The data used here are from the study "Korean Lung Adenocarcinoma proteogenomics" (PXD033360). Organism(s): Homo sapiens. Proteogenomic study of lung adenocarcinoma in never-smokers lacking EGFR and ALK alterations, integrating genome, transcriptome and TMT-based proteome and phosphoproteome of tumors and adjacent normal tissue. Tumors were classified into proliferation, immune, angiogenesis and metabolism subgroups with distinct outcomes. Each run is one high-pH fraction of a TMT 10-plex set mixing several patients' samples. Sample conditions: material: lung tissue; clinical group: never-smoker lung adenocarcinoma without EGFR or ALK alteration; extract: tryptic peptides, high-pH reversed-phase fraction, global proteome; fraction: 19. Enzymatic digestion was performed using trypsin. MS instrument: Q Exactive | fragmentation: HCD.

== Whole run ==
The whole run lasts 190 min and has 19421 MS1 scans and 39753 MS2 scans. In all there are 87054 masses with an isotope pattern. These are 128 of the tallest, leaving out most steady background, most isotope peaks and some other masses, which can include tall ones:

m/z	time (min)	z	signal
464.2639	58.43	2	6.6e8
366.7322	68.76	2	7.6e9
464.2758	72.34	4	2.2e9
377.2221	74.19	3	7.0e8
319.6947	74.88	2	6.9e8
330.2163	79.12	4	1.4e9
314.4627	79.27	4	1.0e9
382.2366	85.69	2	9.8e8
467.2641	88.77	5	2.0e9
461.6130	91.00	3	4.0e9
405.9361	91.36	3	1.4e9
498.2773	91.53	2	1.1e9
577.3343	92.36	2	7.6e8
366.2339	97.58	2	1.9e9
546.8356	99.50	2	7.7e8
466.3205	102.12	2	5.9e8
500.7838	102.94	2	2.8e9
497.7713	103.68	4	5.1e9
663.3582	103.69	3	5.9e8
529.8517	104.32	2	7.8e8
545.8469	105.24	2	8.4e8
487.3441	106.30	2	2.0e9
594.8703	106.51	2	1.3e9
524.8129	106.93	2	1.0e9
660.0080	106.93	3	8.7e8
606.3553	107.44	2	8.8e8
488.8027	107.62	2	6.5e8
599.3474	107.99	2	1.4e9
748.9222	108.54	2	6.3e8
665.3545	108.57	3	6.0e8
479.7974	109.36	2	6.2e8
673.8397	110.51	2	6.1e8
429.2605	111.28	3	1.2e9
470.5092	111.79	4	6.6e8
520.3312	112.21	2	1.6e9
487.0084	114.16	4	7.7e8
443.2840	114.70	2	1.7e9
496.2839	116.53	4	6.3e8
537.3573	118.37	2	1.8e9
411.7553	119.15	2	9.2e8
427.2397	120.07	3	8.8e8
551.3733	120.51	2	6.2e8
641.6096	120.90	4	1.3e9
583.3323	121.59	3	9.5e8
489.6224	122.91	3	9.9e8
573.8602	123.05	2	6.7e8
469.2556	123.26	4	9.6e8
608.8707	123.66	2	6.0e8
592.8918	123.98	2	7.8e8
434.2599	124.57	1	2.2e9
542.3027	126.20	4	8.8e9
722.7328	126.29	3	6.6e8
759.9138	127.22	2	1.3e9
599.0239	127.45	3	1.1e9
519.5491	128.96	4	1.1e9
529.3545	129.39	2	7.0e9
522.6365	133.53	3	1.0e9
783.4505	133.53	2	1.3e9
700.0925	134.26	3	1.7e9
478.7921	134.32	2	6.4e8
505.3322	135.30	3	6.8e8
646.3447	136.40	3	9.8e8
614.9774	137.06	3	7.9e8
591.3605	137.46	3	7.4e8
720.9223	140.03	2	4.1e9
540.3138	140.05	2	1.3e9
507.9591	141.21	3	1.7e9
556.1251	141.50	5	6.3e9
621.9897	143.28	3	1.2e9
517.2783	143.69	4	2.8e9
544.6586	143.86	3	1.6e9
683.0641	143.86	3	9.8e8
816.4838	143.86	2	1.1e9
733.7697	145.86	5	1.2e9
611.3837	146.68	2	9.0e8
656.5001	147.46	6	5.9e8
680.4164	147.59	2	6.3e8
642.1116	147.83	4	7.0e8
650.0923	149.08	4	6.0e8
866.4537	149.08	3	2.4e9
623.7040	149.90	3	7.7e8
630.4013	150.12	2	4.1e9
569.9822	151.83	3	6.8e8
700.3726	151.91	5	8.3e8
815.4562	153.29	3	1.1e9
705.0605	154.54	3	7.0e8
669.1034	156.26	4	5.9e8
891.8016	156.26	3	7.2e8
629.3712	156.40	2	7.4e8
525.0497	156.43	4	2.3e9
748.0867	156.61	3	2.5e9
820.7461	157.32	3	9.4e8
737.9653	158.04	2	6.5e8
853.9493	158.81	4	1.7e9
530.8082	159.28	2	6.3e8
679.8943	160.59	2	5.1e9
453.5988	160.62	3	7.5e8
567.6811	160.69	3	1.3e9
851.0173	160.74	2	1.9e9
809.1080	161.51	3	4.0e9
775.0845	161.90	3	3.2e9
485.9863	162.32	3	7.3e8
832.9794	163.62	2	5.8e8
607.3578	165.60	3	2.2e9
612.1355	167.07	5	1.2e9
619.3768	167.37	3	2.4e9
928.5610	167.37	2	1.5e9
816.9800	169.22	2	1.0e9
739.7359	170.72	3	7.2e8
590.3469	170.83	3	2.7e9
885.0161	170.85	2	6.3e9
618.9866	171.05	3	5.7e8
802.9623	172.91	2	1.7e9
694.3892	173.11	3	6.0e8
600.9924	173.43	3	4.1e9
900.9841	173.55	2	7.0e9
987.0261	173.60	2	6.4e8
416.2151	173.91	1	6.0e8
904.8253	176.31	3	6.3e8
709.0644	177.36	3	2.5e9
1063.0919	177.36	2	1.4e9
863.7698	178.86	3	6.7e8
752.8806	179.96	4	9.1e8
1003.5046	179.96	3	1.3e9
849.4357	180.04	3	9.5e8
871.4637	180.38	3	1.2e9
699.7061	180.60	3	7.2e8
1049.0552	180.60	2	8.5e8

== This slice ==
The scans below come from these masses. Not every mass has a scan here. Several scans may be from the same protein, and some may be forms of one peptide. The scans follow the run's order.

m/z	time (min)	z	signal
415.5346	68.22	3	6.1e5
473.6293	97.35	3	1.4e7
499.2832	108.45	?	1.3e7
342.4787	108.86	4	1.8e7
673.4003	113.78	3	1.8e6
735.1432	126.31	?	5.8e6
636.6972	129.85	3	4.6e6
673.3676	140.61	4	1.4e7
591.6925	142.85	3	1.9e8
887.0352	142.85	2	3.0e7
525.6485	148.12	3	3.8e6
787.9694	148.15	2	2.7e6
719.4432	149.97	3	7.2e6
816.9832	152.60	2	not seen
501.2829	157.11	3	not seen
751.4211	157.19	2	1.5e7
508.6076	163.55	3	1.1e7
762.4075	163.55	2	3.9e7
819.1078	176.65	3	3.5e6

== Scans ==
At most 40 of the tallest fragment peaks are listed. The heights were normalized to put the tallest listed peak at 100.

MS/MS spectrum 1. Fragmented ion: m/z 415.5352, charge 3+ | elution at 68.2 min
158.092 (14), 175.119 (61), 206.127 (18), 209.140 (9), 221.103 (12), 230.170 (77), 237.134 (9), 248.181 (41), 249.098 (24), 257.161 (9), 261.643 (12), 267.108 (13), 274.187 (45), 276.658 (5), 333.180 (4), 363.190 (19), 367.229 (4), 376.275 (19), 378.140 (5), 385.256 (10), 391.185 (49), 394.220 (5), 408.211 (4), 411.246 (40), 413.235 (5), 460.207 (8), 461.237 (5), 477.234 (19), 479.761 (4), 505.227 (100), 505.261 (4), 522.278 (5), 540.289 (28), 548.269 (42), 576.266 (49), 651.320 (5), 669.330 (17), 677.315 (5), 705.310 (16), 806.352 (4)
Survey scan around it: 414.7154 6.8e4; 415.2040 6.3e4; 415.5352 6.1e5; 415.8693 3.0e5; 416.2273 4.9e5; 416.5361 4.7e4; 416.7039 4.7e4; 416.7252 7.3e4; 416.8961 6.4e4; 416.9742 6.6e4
Suggested sequence: unassigned

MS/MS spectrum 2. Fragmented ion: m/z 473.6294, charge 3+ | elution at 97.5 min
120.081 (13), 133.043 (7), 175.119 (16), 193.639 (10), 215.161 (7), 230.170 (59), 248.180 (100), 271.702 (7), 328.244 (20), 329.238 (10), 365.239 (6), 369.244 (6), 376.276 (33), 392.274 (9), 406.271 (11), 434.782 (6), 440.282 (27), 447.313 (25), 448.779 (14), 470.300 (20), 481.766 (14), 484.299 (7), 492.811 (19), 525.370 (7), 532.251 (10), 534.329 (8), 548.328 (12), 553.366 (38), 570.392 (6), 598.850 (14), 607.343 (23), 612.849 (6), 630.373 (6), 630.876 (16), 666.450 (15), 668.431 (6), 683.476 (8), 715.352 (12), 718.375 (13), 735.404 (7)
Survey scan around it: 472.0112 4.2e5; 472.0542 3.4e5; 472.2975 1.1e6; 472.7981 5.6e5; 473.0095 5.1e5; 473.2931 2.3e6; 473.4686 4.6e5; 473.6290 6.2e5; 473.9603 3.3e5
Suggested sequence: [+229.1629]-RALIQC[+57.0215]AK[+229.1629] picked at isotope +1 (0.99)
Protein: Vinculin (VCL, P18206)
Fragment annotation: imm. C(cam) at 133.04, b1^2+ at 193.64, tag ion at 230.17, y1 at 376.28, b5^2+ at 406.27, b2-17 at 440.28, y2 at 447.31, b3-17 at 553.37, b3 at 570.39, y3 at 607.34, b4-17 at 666.45, b4 at 683.48, y4-17 at 718.38, y4 at 735.40

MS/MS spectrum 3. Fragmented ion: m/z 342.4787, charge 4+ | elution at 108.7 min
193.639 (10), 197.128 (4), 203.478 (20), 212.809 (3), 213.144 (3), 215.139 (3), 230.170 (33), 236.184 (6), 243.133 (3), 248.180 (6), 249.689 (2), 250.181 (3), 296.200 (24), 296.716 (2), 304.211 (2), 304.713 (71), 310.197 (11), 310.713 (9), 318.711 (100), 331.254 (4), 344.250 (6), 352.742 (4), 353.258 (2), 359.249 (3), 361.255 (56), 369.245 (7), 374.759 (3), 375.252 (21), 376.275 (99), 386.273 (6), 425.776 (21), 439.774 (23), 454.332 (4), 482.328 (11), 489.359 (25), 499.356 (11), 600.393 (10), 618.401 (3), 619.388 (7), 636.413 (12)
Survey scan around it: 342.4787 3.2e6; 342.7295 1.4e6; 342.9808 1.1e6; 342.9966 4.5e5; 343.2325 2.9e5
Suggested sequence: [+229.1629]-RLHLELK[+229.1629] (0.60) / [+229.1629]-RIHLEIK[+229.1629] (0.35)
Leucine and isoleucine cannot be told apart here.
Protein: Protein ERGIC-53 (LMAN1, P49257) (or a close relative)
Fragment annotation for the first candidate: b1^2+ at 193.64, b3^3+ at 212.81, int. LE-28 at 215.14, tag ion at 230.17, int. LE at 243.13, b2^2+ at 250.18, b3-17^2+ at 310.20, b3^2+ at 318.71, y1-17 at 359.25, b4^2+ at 375.25, y1 at 376.28, b1 at 386.27, b5^2+ at 439.77, b2-17 at 482.33, y2 at 489.36, b2 at 499.36, y3-18 at 600.39, y3 at 618.40, b3-17 at 619.39, b3 at 636.41

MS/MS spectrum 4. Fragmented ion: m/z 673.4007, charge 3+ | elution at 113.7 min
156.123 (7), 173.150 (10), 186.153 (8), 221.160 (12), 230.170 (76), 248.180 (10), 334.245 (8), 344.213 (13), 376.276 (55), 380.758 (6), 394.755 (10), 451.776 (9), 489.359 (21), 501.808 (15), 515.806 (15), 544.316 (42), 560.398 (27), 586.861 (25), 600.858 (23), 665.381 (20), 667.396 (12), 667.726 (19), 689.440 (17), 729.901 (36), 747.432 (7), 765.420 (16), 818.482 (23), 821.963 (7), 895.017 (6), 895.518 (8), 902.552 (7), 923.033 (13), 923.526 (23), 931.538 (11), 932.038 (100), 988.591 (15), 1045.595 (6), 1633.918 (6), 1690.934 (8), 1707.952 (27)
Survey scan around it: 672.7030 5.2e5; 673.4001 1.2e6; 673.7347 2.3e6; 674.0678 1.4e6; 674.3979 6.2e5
Suggested sequence: [+229.1629]-NSK[+229.1629]NQGIEEALK[+229.1629] (0.99)
Protein: Vinculin (VCL, P18206)
Fragment annotation: tag ion at 230.17, b1 at 344.21, y1 at 376.28, b3^2+ at 394.76, b4^2+ at 451.78, y2 at 489.36, b5^2+ at 515.81, b6^2+ at 544.32, y3 at 560.40, b7^2+ at 600.86, b8^2+ at 665.38, prec-18^3+ at 667.40, prec-17^3+ at 667.73, y4 at 689.44, b9^2+ at 729.90, b10^2+ at 765.42, y5 at 818.48, b11^2+ at 821.96, b4 at 902.55, y7 at 988.59

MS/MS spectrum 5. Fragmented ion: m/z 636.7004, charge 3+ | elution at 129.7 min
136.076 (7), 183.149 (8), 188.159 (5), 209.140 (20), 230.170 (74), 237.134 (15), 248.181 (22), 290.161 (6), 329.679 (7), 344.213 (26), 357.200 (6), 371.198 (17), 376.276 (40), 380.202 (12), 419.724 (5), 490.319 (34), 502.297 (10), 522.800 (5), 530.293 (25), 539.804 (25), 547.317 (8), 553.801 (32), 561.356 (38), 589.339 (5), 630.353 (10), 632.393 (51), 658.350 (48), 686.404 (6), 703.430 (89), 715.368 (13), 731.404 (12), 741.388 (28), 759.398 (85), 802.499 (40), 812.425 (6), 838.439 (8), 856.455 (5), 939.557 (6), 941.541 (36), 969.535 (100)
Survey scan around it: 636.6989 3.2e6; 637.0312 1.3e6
Suggested sequence: [+229.1629]-NWQTPLHVAAANK[+229.1629] (0.99)
Protein: Serine/threonine-protein phosphatase 6 regulatory ankyrin repeat subunit B (ANKRD44, Q8N8A2)
Fragment annotation: int. HV-28 at 209.14, tag ion at 230.17, int. HV at 237.13, b1 at 344.21, y1 at 376.28, y2 at 490.32, a2 at 502.30, b2 at 530.29, b7^2+ at 553.80, y3 at 561.36, a3 at 630.35, y4 at 632.39, b3 at 658.35, y5-17 at 686.40, y5 at 703.43, a4 at 731.40, b4-18 at 741.39, b4 at 759.40, y6 at 802.50, b5-18 at 838.44, b5 at 856.46, y7 at 939.56, a6 at 941.54, b6 at 969.54

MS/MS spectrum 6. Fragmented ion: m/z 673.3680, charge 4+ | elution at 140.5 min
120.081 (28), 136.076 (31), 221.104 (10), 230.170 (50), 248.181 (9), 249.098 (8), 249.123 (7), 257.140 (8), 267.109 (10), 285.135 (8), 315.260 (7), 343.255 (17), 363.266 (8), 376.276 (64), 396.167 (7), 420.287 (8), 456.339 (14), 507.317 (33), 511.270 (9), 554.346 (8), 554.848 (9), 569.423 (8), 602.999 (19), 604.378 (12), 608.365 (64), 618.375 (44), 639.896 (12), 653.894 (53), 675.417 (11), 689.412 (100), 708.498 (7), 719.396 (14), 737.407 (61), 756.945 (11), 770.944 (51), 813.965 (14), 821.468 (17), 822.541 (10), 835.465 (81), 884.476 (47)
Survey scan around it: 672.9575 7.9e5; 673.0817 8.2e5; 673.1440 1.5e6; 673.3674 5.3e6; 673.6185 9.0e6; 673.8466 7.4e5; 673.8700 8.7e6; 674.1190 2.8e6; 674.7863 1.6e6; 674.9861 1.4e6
Suggested sequence: [+229.1629]-ILLRNPGNQAAYEHFETMK[+229.1629] (0.99)
Protein: Vinculin (VCL, P18206)
Fragment annotation: imm. F at 120.08, imm. Y at 136.08, tag ion at 230.17, int. EH-18 at 249.10, int. HF-28 at 257.14, int. EH at 267.11, int. HF at 285.14, a1 at 315.26, b1 at 343.26, b4^2+ at 363.27, y1 at 376.28, b5^2+ at 420.29, b2 at 456.34, y2 at 507.32, y6^2+ at 511.27, b8^2+ at 554.35, b8^2+ isotope at 554.85, b3 at 569.42, b14^3+ at 603.00, y3 at 608.37, b9^2+ at 618.38, b10^2+ at 653.89, b11^2+ at 689.41, b4-17 at 708.50, y4-18 at 719.40, y4 at 737.41, b12^2+ at 770.94, b5-17 at 822.54, b13^2+ at 835.47, y5 at 884.48

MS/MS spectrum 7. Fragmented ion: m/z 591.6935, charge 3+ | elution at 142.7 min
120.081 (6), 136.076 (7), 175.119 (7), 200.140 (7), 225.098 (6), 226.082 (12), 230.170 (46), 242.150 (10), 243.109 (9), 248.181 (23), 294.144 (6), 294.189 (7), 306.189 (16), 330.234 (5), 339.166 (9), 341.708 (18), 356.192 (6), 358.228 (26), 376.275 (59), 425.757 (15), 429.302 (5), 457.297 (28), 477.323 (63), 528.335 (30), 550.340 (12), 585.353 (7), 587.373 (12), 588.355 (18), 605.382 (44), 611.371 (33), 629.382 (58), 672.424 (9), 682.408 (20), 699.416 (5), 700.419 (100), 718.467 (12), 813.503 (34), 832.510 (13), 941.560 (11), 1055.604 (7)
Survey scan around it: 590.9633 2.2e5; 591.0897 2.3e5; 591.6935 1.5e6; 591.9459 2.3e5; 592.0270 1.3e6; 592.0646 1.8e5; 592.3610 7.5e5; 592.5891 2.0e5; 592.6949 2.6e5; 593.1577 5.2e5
Suggested sequence: [+229.1629]-QVATALQNLQTK[+229.1629] (0.99)
Protein: Vinculin (VCL, P18206)
Fragment annotation: tag ion at 230.17, int. LQ at 242.15, int. QN at 243.11, y3-18^2+ at 294.19, a1 at 330.23, int. LQN at 356.19, b1 at 358.23, y1 at 376.28, a2 at 429.30, b2 at 457.30, y2 at 477.32, b3 at 528.34, y3-18 at 587.37, y3-17 at 588.36, y3 at 605.38, b4-18 at 611.37, b4 at 629.38, a5 at 672.42, b5-18 at 682.41, y11-18^2+ at 699.42, b5 at 700.42, y4 at 718.47, b6 at 813.50, y5 at 832.51, b7 at 941.56, b8 at 1055.60

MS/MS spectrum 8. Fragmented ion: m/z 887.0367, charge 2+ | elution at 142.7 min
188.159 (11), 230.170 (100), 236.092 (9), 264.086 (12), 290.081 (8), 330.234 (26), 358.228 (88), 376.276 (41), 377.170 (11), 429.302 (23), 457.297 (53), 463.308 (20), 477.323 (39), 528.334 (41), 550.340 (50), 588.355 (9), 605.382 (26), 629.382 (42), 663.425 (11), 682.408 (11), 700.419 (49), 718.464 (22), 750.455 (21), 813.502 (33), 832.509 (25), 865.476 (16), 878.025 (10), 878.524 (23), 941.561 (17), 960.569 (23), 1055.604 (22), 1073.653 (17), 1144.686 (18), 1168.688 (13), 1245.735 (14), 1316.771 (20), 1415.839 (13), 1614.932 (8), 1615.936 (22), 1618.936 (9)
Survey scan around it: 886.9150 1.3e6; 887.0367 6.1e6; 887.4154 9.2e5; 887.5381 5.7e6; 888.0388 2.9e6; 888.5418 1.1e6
The same neutral mass as scan 7, at another charge and at about the same time. The peaks in common include that scan's b6, b7, b8, y1, y2, y3, y4 and y5.
Suggested sequence: [+229.1629]-QVATALQNLQTK[+229.1629] (0.99)
Protein: Vinculin (VCL, P18206)
Fragment annotation: tag ion at 230.17, a1 at 330.23, b1 at 358.23, y1 at 376.28, a2 at 429.30, b2 at 457.30, y2 at 477.32, b3 at 528.33, y3-17 at 588.36, y3 at 605.38, b4 at 629.38, b5-18 at 682.41, b5 at 700.42, y4 at 718.46, b6 at 813.50, y5 at 832.51, prec-18^2+ at 878.03, prec-17^2+ at 878.52, b7 at 941.56, y6 at 960.57, b8 at 1055.60, y7 at 1073.65, y8 at 1144.69, b9 at 1168.69, y9 at 1245.74, y10 at 1316.77, y11 at 1415.84

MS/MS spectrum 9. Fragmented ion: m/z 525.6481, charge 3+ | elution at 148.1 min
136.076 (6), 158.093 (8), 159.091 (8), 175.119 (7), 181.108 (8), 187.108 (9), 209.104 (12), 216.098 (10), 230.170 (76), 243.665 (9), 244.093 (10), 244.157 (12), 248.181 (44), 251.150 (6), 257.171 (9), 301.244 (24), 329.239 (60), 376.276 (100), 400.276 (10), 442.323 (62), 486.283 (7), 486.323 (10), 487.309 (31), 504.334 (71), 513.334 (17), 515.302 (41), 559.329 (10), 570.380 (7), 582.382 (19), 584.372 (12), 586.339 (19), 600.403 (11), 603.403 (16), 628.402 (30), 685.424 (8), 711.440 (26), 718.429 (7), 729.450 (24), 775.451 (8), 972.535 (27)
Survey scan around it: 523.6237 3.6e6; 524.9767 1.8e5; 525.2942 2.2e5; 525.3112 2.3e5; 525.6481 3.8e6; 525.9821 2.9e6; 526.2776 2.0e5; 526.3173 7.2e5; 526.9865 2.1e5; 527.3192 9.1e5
Suggested sequence: [+229.1629]-VIWTAGDVQK[+229.1629] (0.99)
Protein: Geranylgeranyl transferase type-2 subunit alpha (RABGGTA, Q92696)
Fragment annotation: imm. W at 159.09, tag ion at 230.17, int. AGD at 244.09, y2-17^2+ at 244.16, a1 at 301.24, b1 at 329.24, y1 at 376.28, b2 at 442.32, y2-18 at 486.32, y2-17 at 487.31, y2 at 504.33, a3 at 600.40, y3 at 603.40, b3 at 628.40, b4-18 at 711.44, y4 at 718.43, b4 at 729.45, y5 at 775.45, b7 at 972.54

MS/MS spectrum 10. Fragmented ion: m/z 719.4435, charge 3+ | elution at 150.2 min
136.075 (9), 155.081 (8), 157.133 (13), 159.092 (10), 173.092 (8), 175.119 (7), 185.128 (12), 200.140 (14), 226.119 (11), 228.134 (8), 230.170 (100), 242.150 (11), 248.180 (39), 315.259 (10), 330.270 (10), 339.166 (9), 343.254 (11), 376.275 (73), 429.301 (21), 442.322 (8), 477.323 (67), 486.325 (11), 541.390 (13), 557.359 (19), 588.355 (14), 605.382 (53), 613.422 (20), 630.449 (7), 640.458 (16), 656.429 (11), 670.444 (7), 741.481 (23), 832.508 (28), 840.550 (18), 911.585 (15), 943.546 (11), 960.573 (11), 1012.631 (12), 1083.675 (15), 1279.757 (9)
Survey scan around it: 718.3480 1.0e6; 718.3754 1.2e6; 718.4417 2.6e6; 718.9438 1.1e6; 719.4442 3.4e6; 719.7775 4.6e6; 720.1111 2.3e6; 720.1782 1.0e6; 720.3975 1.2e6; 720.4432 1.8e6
Relative to scan 8, the neutral mass is about 383.25 Da heavier. The peaks in common include that scan's y1, y2, y3, y5 and y6. Moved by the same mass: scan 8's b1 to 741.48 (b5 here), b2 to 840.55 (b6 here), b3 to 911.59 (b7 here), b4 to 1012.63 (b8 here), b5 to 1083.68 (b9 here).
Suggested sequence: ALAK[+229.1629]QVATALQNLQTK[+229.1629] (0.99)
Protein: Vinculin (VCL, P18206)
Fragment annotation: int. AT-18 at 155.08, a2 at 157.13, int. AT at 173.09, b2 at 185.13, int. QV-28 at 200.14, int. QV at 228.13, tag ion at 230.17, int. LQ at 242.15, y1 at 376.28, int. AK[+229.1629] at 429.30, y2 at 477.32, int. K[+229.1629]Q at 486.33, int. AK[+229.1629]Q at 557.36, y3-17 at 588.36, y3 at 605.38, b4 at 613.42, int. AK[+229.1629]QV at 656.43, int. LAK[+229.1629]Q at 670.44, b5 at 741.48, y5 at 832.51, b6 at 840.55, b7 at 911.59, y6-17 at 943.55, y6 at 960.57, b8 at 1012.63, b9 at 1083.68

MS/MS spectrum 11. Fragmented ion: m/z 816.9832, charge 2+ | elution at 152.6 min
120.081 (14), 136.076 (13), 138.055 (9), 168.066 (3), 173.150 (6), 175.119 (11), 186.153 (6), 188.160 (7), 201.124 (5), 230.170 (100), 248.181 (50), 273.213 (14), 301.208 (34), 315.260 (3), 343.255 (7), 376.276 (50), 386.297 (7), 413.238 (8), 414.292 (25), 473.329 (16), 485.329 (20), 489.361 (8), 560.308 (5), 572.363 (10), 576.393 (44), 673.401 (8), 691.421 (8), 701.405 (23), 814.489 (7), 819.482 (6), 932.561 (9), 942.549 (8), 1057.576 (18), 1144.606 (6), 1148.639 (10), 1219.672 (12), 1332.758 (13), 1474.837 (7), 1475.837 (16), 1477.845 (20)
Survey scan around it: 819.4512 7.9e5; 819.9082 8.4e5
Suggested sequence: [+229.1629]-ALASQ[+0.9840]LQDSLK[+229.1629] (0.99)
Protein: Vinculin (VCL, P18206)
Fragment annotation: int. SL at 201.12, tag ion at 230.17, a1 at 273.21, b1 at 301.21, y1 at 376.28, a2 at 386.30, b2 at 414.29, b3 at 485.33, y2 at 489.36, b4 at 572.36, y3 at 576.39, y4 at 691.42, b5 at 701.41, b6 at 814.49, y5 at 819.48, y6 at 932.56, b7 at 942.55, b8 at 1057.58, b9 at 1144.61, y8 at 1148.64, y9 at 1219.67, y10 at 1332.76

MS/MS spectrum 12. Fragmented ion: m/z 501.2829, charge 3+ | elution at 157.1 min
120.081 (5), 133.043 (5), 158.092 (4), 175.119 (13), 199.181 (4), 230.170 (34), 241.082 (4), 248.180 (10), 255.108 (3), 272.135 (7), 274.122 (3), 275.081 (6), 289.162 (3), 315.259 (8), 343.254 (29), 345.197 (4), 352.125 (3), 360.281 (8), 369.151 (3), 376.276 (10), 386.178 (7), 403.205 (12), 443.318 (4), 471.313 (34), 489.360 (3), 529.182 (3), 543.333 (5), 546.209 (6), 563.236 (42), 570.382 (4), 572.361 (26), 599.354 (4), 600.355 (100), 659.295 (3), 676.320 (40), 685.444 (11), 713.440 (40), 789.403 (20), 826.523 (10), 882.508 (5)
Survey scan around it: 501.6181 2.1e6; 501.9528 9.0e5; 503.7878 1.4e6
Suggested sequence: [+229.1629]-LQELLLC[+57.0215]NNR (0.99)
Protein: Geranylgeranyl transferase type-2 subunit alpha (RABGGTA, Q92696)
Fragment annotation: imm. C(cam) at 133.04, y1-17 at 158.09, y1 at 175.12, tag ion at 230.17, y2-17 at 272.14, int. LC[+57.0215] at 274.12, int. C[+57.0215]N at 275.08, y2 at 289.16, a1 at 315.26, b1 at 343.25, y3-17 at 386.18, y3 at 403.21, a2 at 443.32, b2 at 471.31, y4-17 at 546.21, y4 at 563.24, a3 at 572.36, b3 at 600.36, y5-17 at 659.30, y5 at 676.32, a4 at 685.44, b4 at 713.44, y6 at 789.40, b5 at 826.52

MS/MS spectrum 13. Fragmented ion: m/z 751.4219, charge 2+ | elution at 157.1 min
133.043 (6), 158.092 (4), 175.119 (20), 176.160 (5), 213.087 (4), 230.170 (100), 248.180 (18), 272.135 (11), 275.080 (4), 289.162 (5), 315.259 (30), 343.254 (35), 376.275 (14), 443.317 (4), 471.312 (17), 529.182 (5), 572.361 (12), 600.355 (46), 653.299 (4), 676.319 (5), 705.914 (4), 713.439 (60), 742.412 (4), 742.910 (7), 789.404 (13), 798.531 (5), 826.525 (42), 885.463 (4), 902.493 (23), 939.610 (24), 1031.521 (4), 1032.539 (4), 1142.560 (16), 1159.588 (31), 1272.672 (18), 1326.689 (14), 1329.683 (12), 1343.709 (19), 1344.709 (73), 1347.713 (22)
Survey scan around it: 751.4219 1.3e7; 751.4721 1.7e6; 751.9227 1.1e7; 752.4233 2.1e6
The same neutral mass as scan 12, at another charge and at about the same time. Shared peaks include scan 12's b2, b3, b4, b5, y1, y2, y5 and y6.
Suggested sequence: [+229.1629]-LQELLLC[+57.0215]NNR (0.99)
Protein: Geranylgeranyl transferase type-2 subunit alpha (RABGGTA, Q92696)
Fragment annotation: imm. C(cam) at 133.04, y1-17 at 158.09, y1 at 175.12, tag ion at 230.17, y2-17 at 272.14, int. C[+57.0215]N at 275.08, y2 at 289.16, a1 at 315.26, b1 at 343.25, a2 at 443.32, b2 at 471.31, a3 at 572.36, b3 at 600.36, y5 at 676.32, b4 at 713.44, prec-18^2+ at 742.41, prec-17^2+ at 742.91, y6 at 789.40, a5 at 798.53, b5 at 826.53, y7-17 at 885.46, y7 at 902.49, b6 at 939.61, y8 at 1031.52, y9-17 at 1142.56, y9 at 1159.59

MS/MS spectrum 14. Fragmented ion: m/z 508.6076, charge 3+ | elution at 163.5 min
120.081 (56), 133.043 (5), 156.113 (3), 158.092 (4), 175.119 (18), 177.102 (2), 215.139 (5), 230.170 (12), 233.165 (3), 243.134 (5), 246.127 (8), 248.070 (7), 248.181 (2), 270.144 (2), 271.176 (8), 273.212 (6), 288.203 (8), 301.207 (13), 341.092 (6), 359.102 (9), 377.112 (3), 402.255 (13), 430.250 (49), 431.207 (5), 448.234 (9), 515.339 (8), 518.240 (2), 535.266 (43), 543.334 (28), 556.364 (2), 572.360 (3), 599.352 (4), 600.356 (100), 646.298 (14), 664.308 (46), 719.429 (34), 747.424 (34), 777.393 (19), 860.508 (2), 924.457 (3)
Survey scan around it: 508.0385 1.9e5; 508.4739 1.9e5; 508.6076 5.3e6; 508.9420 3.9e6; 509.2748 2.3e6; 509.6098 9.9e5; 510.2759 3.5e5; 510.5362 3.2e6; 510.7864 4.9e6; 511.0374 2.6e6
Suggested sequence: [+229.1629]-AELGFLESC[+57.0215]LR (0.99)
Protein: Geranylgeranyl transferase type-2 subunit alpha (RABGGTA, Q92696)
Fragment annotation: imm. F at 120.08, imm. C(cam) at 133.04, y1-17 at 158.09, y1 at 175.12, int. EL-28 at 215.14, tag ion at 230.17, int. EL at 243.13, int. SC[+57.0215] at 248.07, y2-17 at 271.18, a1 at 273.21, y2 at 288.20, b1 at 301.21, int. ESC[+57.0215]-18 at 359.10, int. ESC[+57.0215] at 377.11, a2 at 402.26, b2 at 430.25, y3-17 at 431.21, y3 at 448.23, a3 at 515.34, y4-17 at 518.24, y4 at 535.27, b3 at 543.33, a4 at 572.36, b4 at 600.36, y5-18 at 646.30, y5 at 664.31, a5 at 719.43, b5 at 747.42, y6 at 777.39, b6 at 860.51, y7 at 924.46

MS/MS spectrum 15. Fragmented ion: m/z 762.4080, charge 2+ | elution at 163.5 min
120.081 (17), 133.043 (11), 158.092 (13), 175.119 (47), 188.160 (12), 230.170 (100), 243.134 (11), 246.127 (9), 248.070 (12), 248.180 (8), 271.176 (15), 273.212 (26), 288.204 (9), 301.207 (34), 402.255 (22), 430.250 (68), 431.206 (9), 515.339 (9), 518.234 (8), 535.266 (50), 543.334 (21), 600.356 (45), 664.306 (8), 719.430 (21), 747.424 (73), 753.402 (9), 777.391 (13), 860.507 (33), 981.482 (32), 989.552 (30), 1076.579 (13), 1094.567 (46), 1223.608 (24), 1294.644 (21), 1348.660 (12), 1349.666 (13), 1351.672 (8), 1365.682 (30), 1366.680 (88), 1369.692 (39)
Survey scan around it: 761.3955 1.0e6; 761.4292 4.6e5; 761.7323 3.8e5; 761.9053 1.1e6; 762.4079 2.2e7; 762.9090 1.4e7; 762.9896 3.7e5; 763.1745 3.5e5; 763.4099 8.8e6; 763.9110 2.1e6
The same neutral mass as scan 14, at another charge and at about the same time. The peaks in common include that scan's b4, b5, b6, y1, y2, y4, y5 and y6.
Suggested sequence: [+229.1629]-AELGFLESC[+57.0215]LR (0.99)
Protein: Geranylgeranyl transferase type-2 subunit alpha (RABGGTA, Q92696)
Fragment annotation: imm. F at 120.08, imm. C(cam) at 133.04, y1-17 at 158.09, y1 at 175.12, tag ion at 230.17, int. EL at 243.13, int. SC[+57.0215] at 248.07, y2-17 at 271.18, a1 at 273.21, y2 at 288.20, b1 at 301.21, a2 at 402.26, b2 at 430.25, y3-17 at 431.21, a3 at 515.34, y4-17 at 518.23, y4 at 535.27, b3 at 543.33, b4 at 600.36, y5 at 664.31, a5 at 719.43, b5 at 747.42, prec-18^2+ at 753.40, y6 at 777.39, b6 at 860.51, y8 at 981.48, b7 at 989.55, b8 at 1076.58, y9 at 1094.57, y10 at 1223.61

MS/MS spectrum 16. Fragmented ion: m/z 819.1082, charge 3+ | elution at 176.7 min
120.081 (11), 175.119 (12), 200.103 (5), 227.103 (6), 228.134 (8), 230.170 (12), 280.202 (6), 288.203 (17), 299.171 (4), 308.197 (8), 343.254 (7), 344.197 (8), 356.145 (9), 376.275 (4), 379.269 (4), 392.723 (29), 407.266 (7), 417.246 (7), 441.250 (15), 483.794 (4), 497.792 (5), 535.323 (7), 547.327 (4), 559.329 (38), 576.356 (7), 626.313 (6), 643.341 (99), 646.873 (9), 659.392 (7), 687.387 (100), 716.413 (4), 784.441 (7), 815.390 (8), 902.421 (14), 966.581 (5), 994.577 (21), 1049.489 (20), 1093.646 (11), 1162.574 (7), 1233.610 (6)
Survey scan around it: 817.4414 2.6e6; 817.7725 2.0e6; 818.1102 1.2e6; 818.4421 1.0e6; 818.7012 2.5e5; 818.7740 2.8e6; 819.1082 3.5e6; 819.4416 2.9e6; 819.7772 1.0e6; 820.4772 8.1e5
Suggested sequence: [+229.1629]-LTDQPPLVQAIFSGDPEEIR picked at isotope +1 (0.99)
Protein: Serine/threonine-protein phosphatase 6 regulatory ankyrin repeat subunit B (ANKRD44, Q8N8A2)
Fragment annotation: imm. F at 120.08, y1 at 175.12, int. QA at 200.10, int. PE at 227.10, int. VQ at 228.13, tag ion at 230.17, y2 at 288.20, int. VQA at 299.17, int. PPL at 308.20, b1 at 343.25, int. PEE at 356.15, int. PPLV at 407.27, y3 at 417.25, int. PPLVQ at 535.32, b3 at 559.33, y5-17 at 626.31, y5 at 643.34, a4 at 659.39, b4 at 687.39, b5 at 784.44, y7 at 815.39, y8 at 902.42, a7 at 966.58, b7 at 994.58, y9 at 1049.49, b8 at 1093.65, y10 at 1162.57, y11 at 1233.61

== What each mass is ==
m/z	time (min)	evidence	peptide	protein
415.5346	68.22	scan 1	unassigned	-
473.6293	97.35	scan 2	[+229.1629]-RALIQC[+57.0215]AK[+229.1629] picked at isotope +1	VCL
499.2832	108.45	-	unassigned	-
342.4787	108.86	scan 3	[+229.1629]-RLHLELK[+229.1629] (I or L uncertain)	LMAN1 (or a close relative)
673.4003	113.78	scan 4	[+229.1629]-NSK[+229.1629]NQGIEEALK[+229.1629]	VCL
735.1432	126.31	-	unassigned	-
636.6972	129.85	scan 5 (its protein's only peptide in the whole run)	[+229.1629]-NWQTPLHVAAANK[+229.1629]	ANKRD44 (rests on one peptide)
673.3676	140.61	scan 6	[+229.1629]-ILLRNPGNQAAYEHFETMK[+229.1629]	VCL
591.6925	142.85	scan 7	[+229.1629]-QVATALQNLQTK[+229.1629]	VCL
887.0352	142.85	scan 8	[+229.1629]-QVATALQNLQTK[+229.1629]	VCL
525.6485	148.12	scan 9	[+229.1629]-VIWTAGDVQK[+229.1629]	RABGGTA
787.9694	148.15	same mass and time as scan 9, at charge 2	[+229.1629]-VIWTAGDVQK[+229.1629]	RABGGTA
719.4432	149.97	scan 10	ALAK[+229.1629]QVATALQNLQTK[+229.1629]	VCL
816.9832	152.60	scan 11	[+229.1629]-ALASQ[+0.9840]LQDSLK[+229.1629]	VCL
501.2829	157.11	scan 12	[+229.1629]-LQELLLC[+57.0215]NNR	RABGGTA
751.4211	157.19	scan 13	[+229.1629]-LQELLLC[+57.0215]NNR	RABGGTA
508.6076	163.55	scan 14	[+229.1629]-AELGFLESC[+57.0215]LR	RABGGTA
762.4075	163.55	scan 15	[+229.1629]-AELGFLESC[+57.0215]LR	RABGGTA
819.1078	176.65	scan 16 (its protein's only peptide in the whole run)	[+229.1629]-LTDQPPLVQAIFSGDPEEIR picked at isotope +1	ANKRD44 (rests on one peptide)

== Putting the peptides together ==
- Scans 2, 4, 6, 7, 8, 10 and 11: 6 peptides of Vinculin (VCL, P18206). These scans cover residues 217-228, 461-476, 571-581, 681-699 and 1013-1020 of its 1134 residues.
- Scans 5 and 16: 2 peptides of Serine/threonine-protein phosphatase 6 regulatory ankyrin repeat subunit B (ANKRD44, Q8N8A2). These scans cover residues 6-25 and 106-118 of its 993 residues.
- Scans 9, 12, 13, 14 and 15: 3 peptides of Geranylgeranyl transferase type-2 subunit alpha (RABGGTA, Q92696). These scans cover residues 91-101, 320-329 and 510-519 of its 567 residues.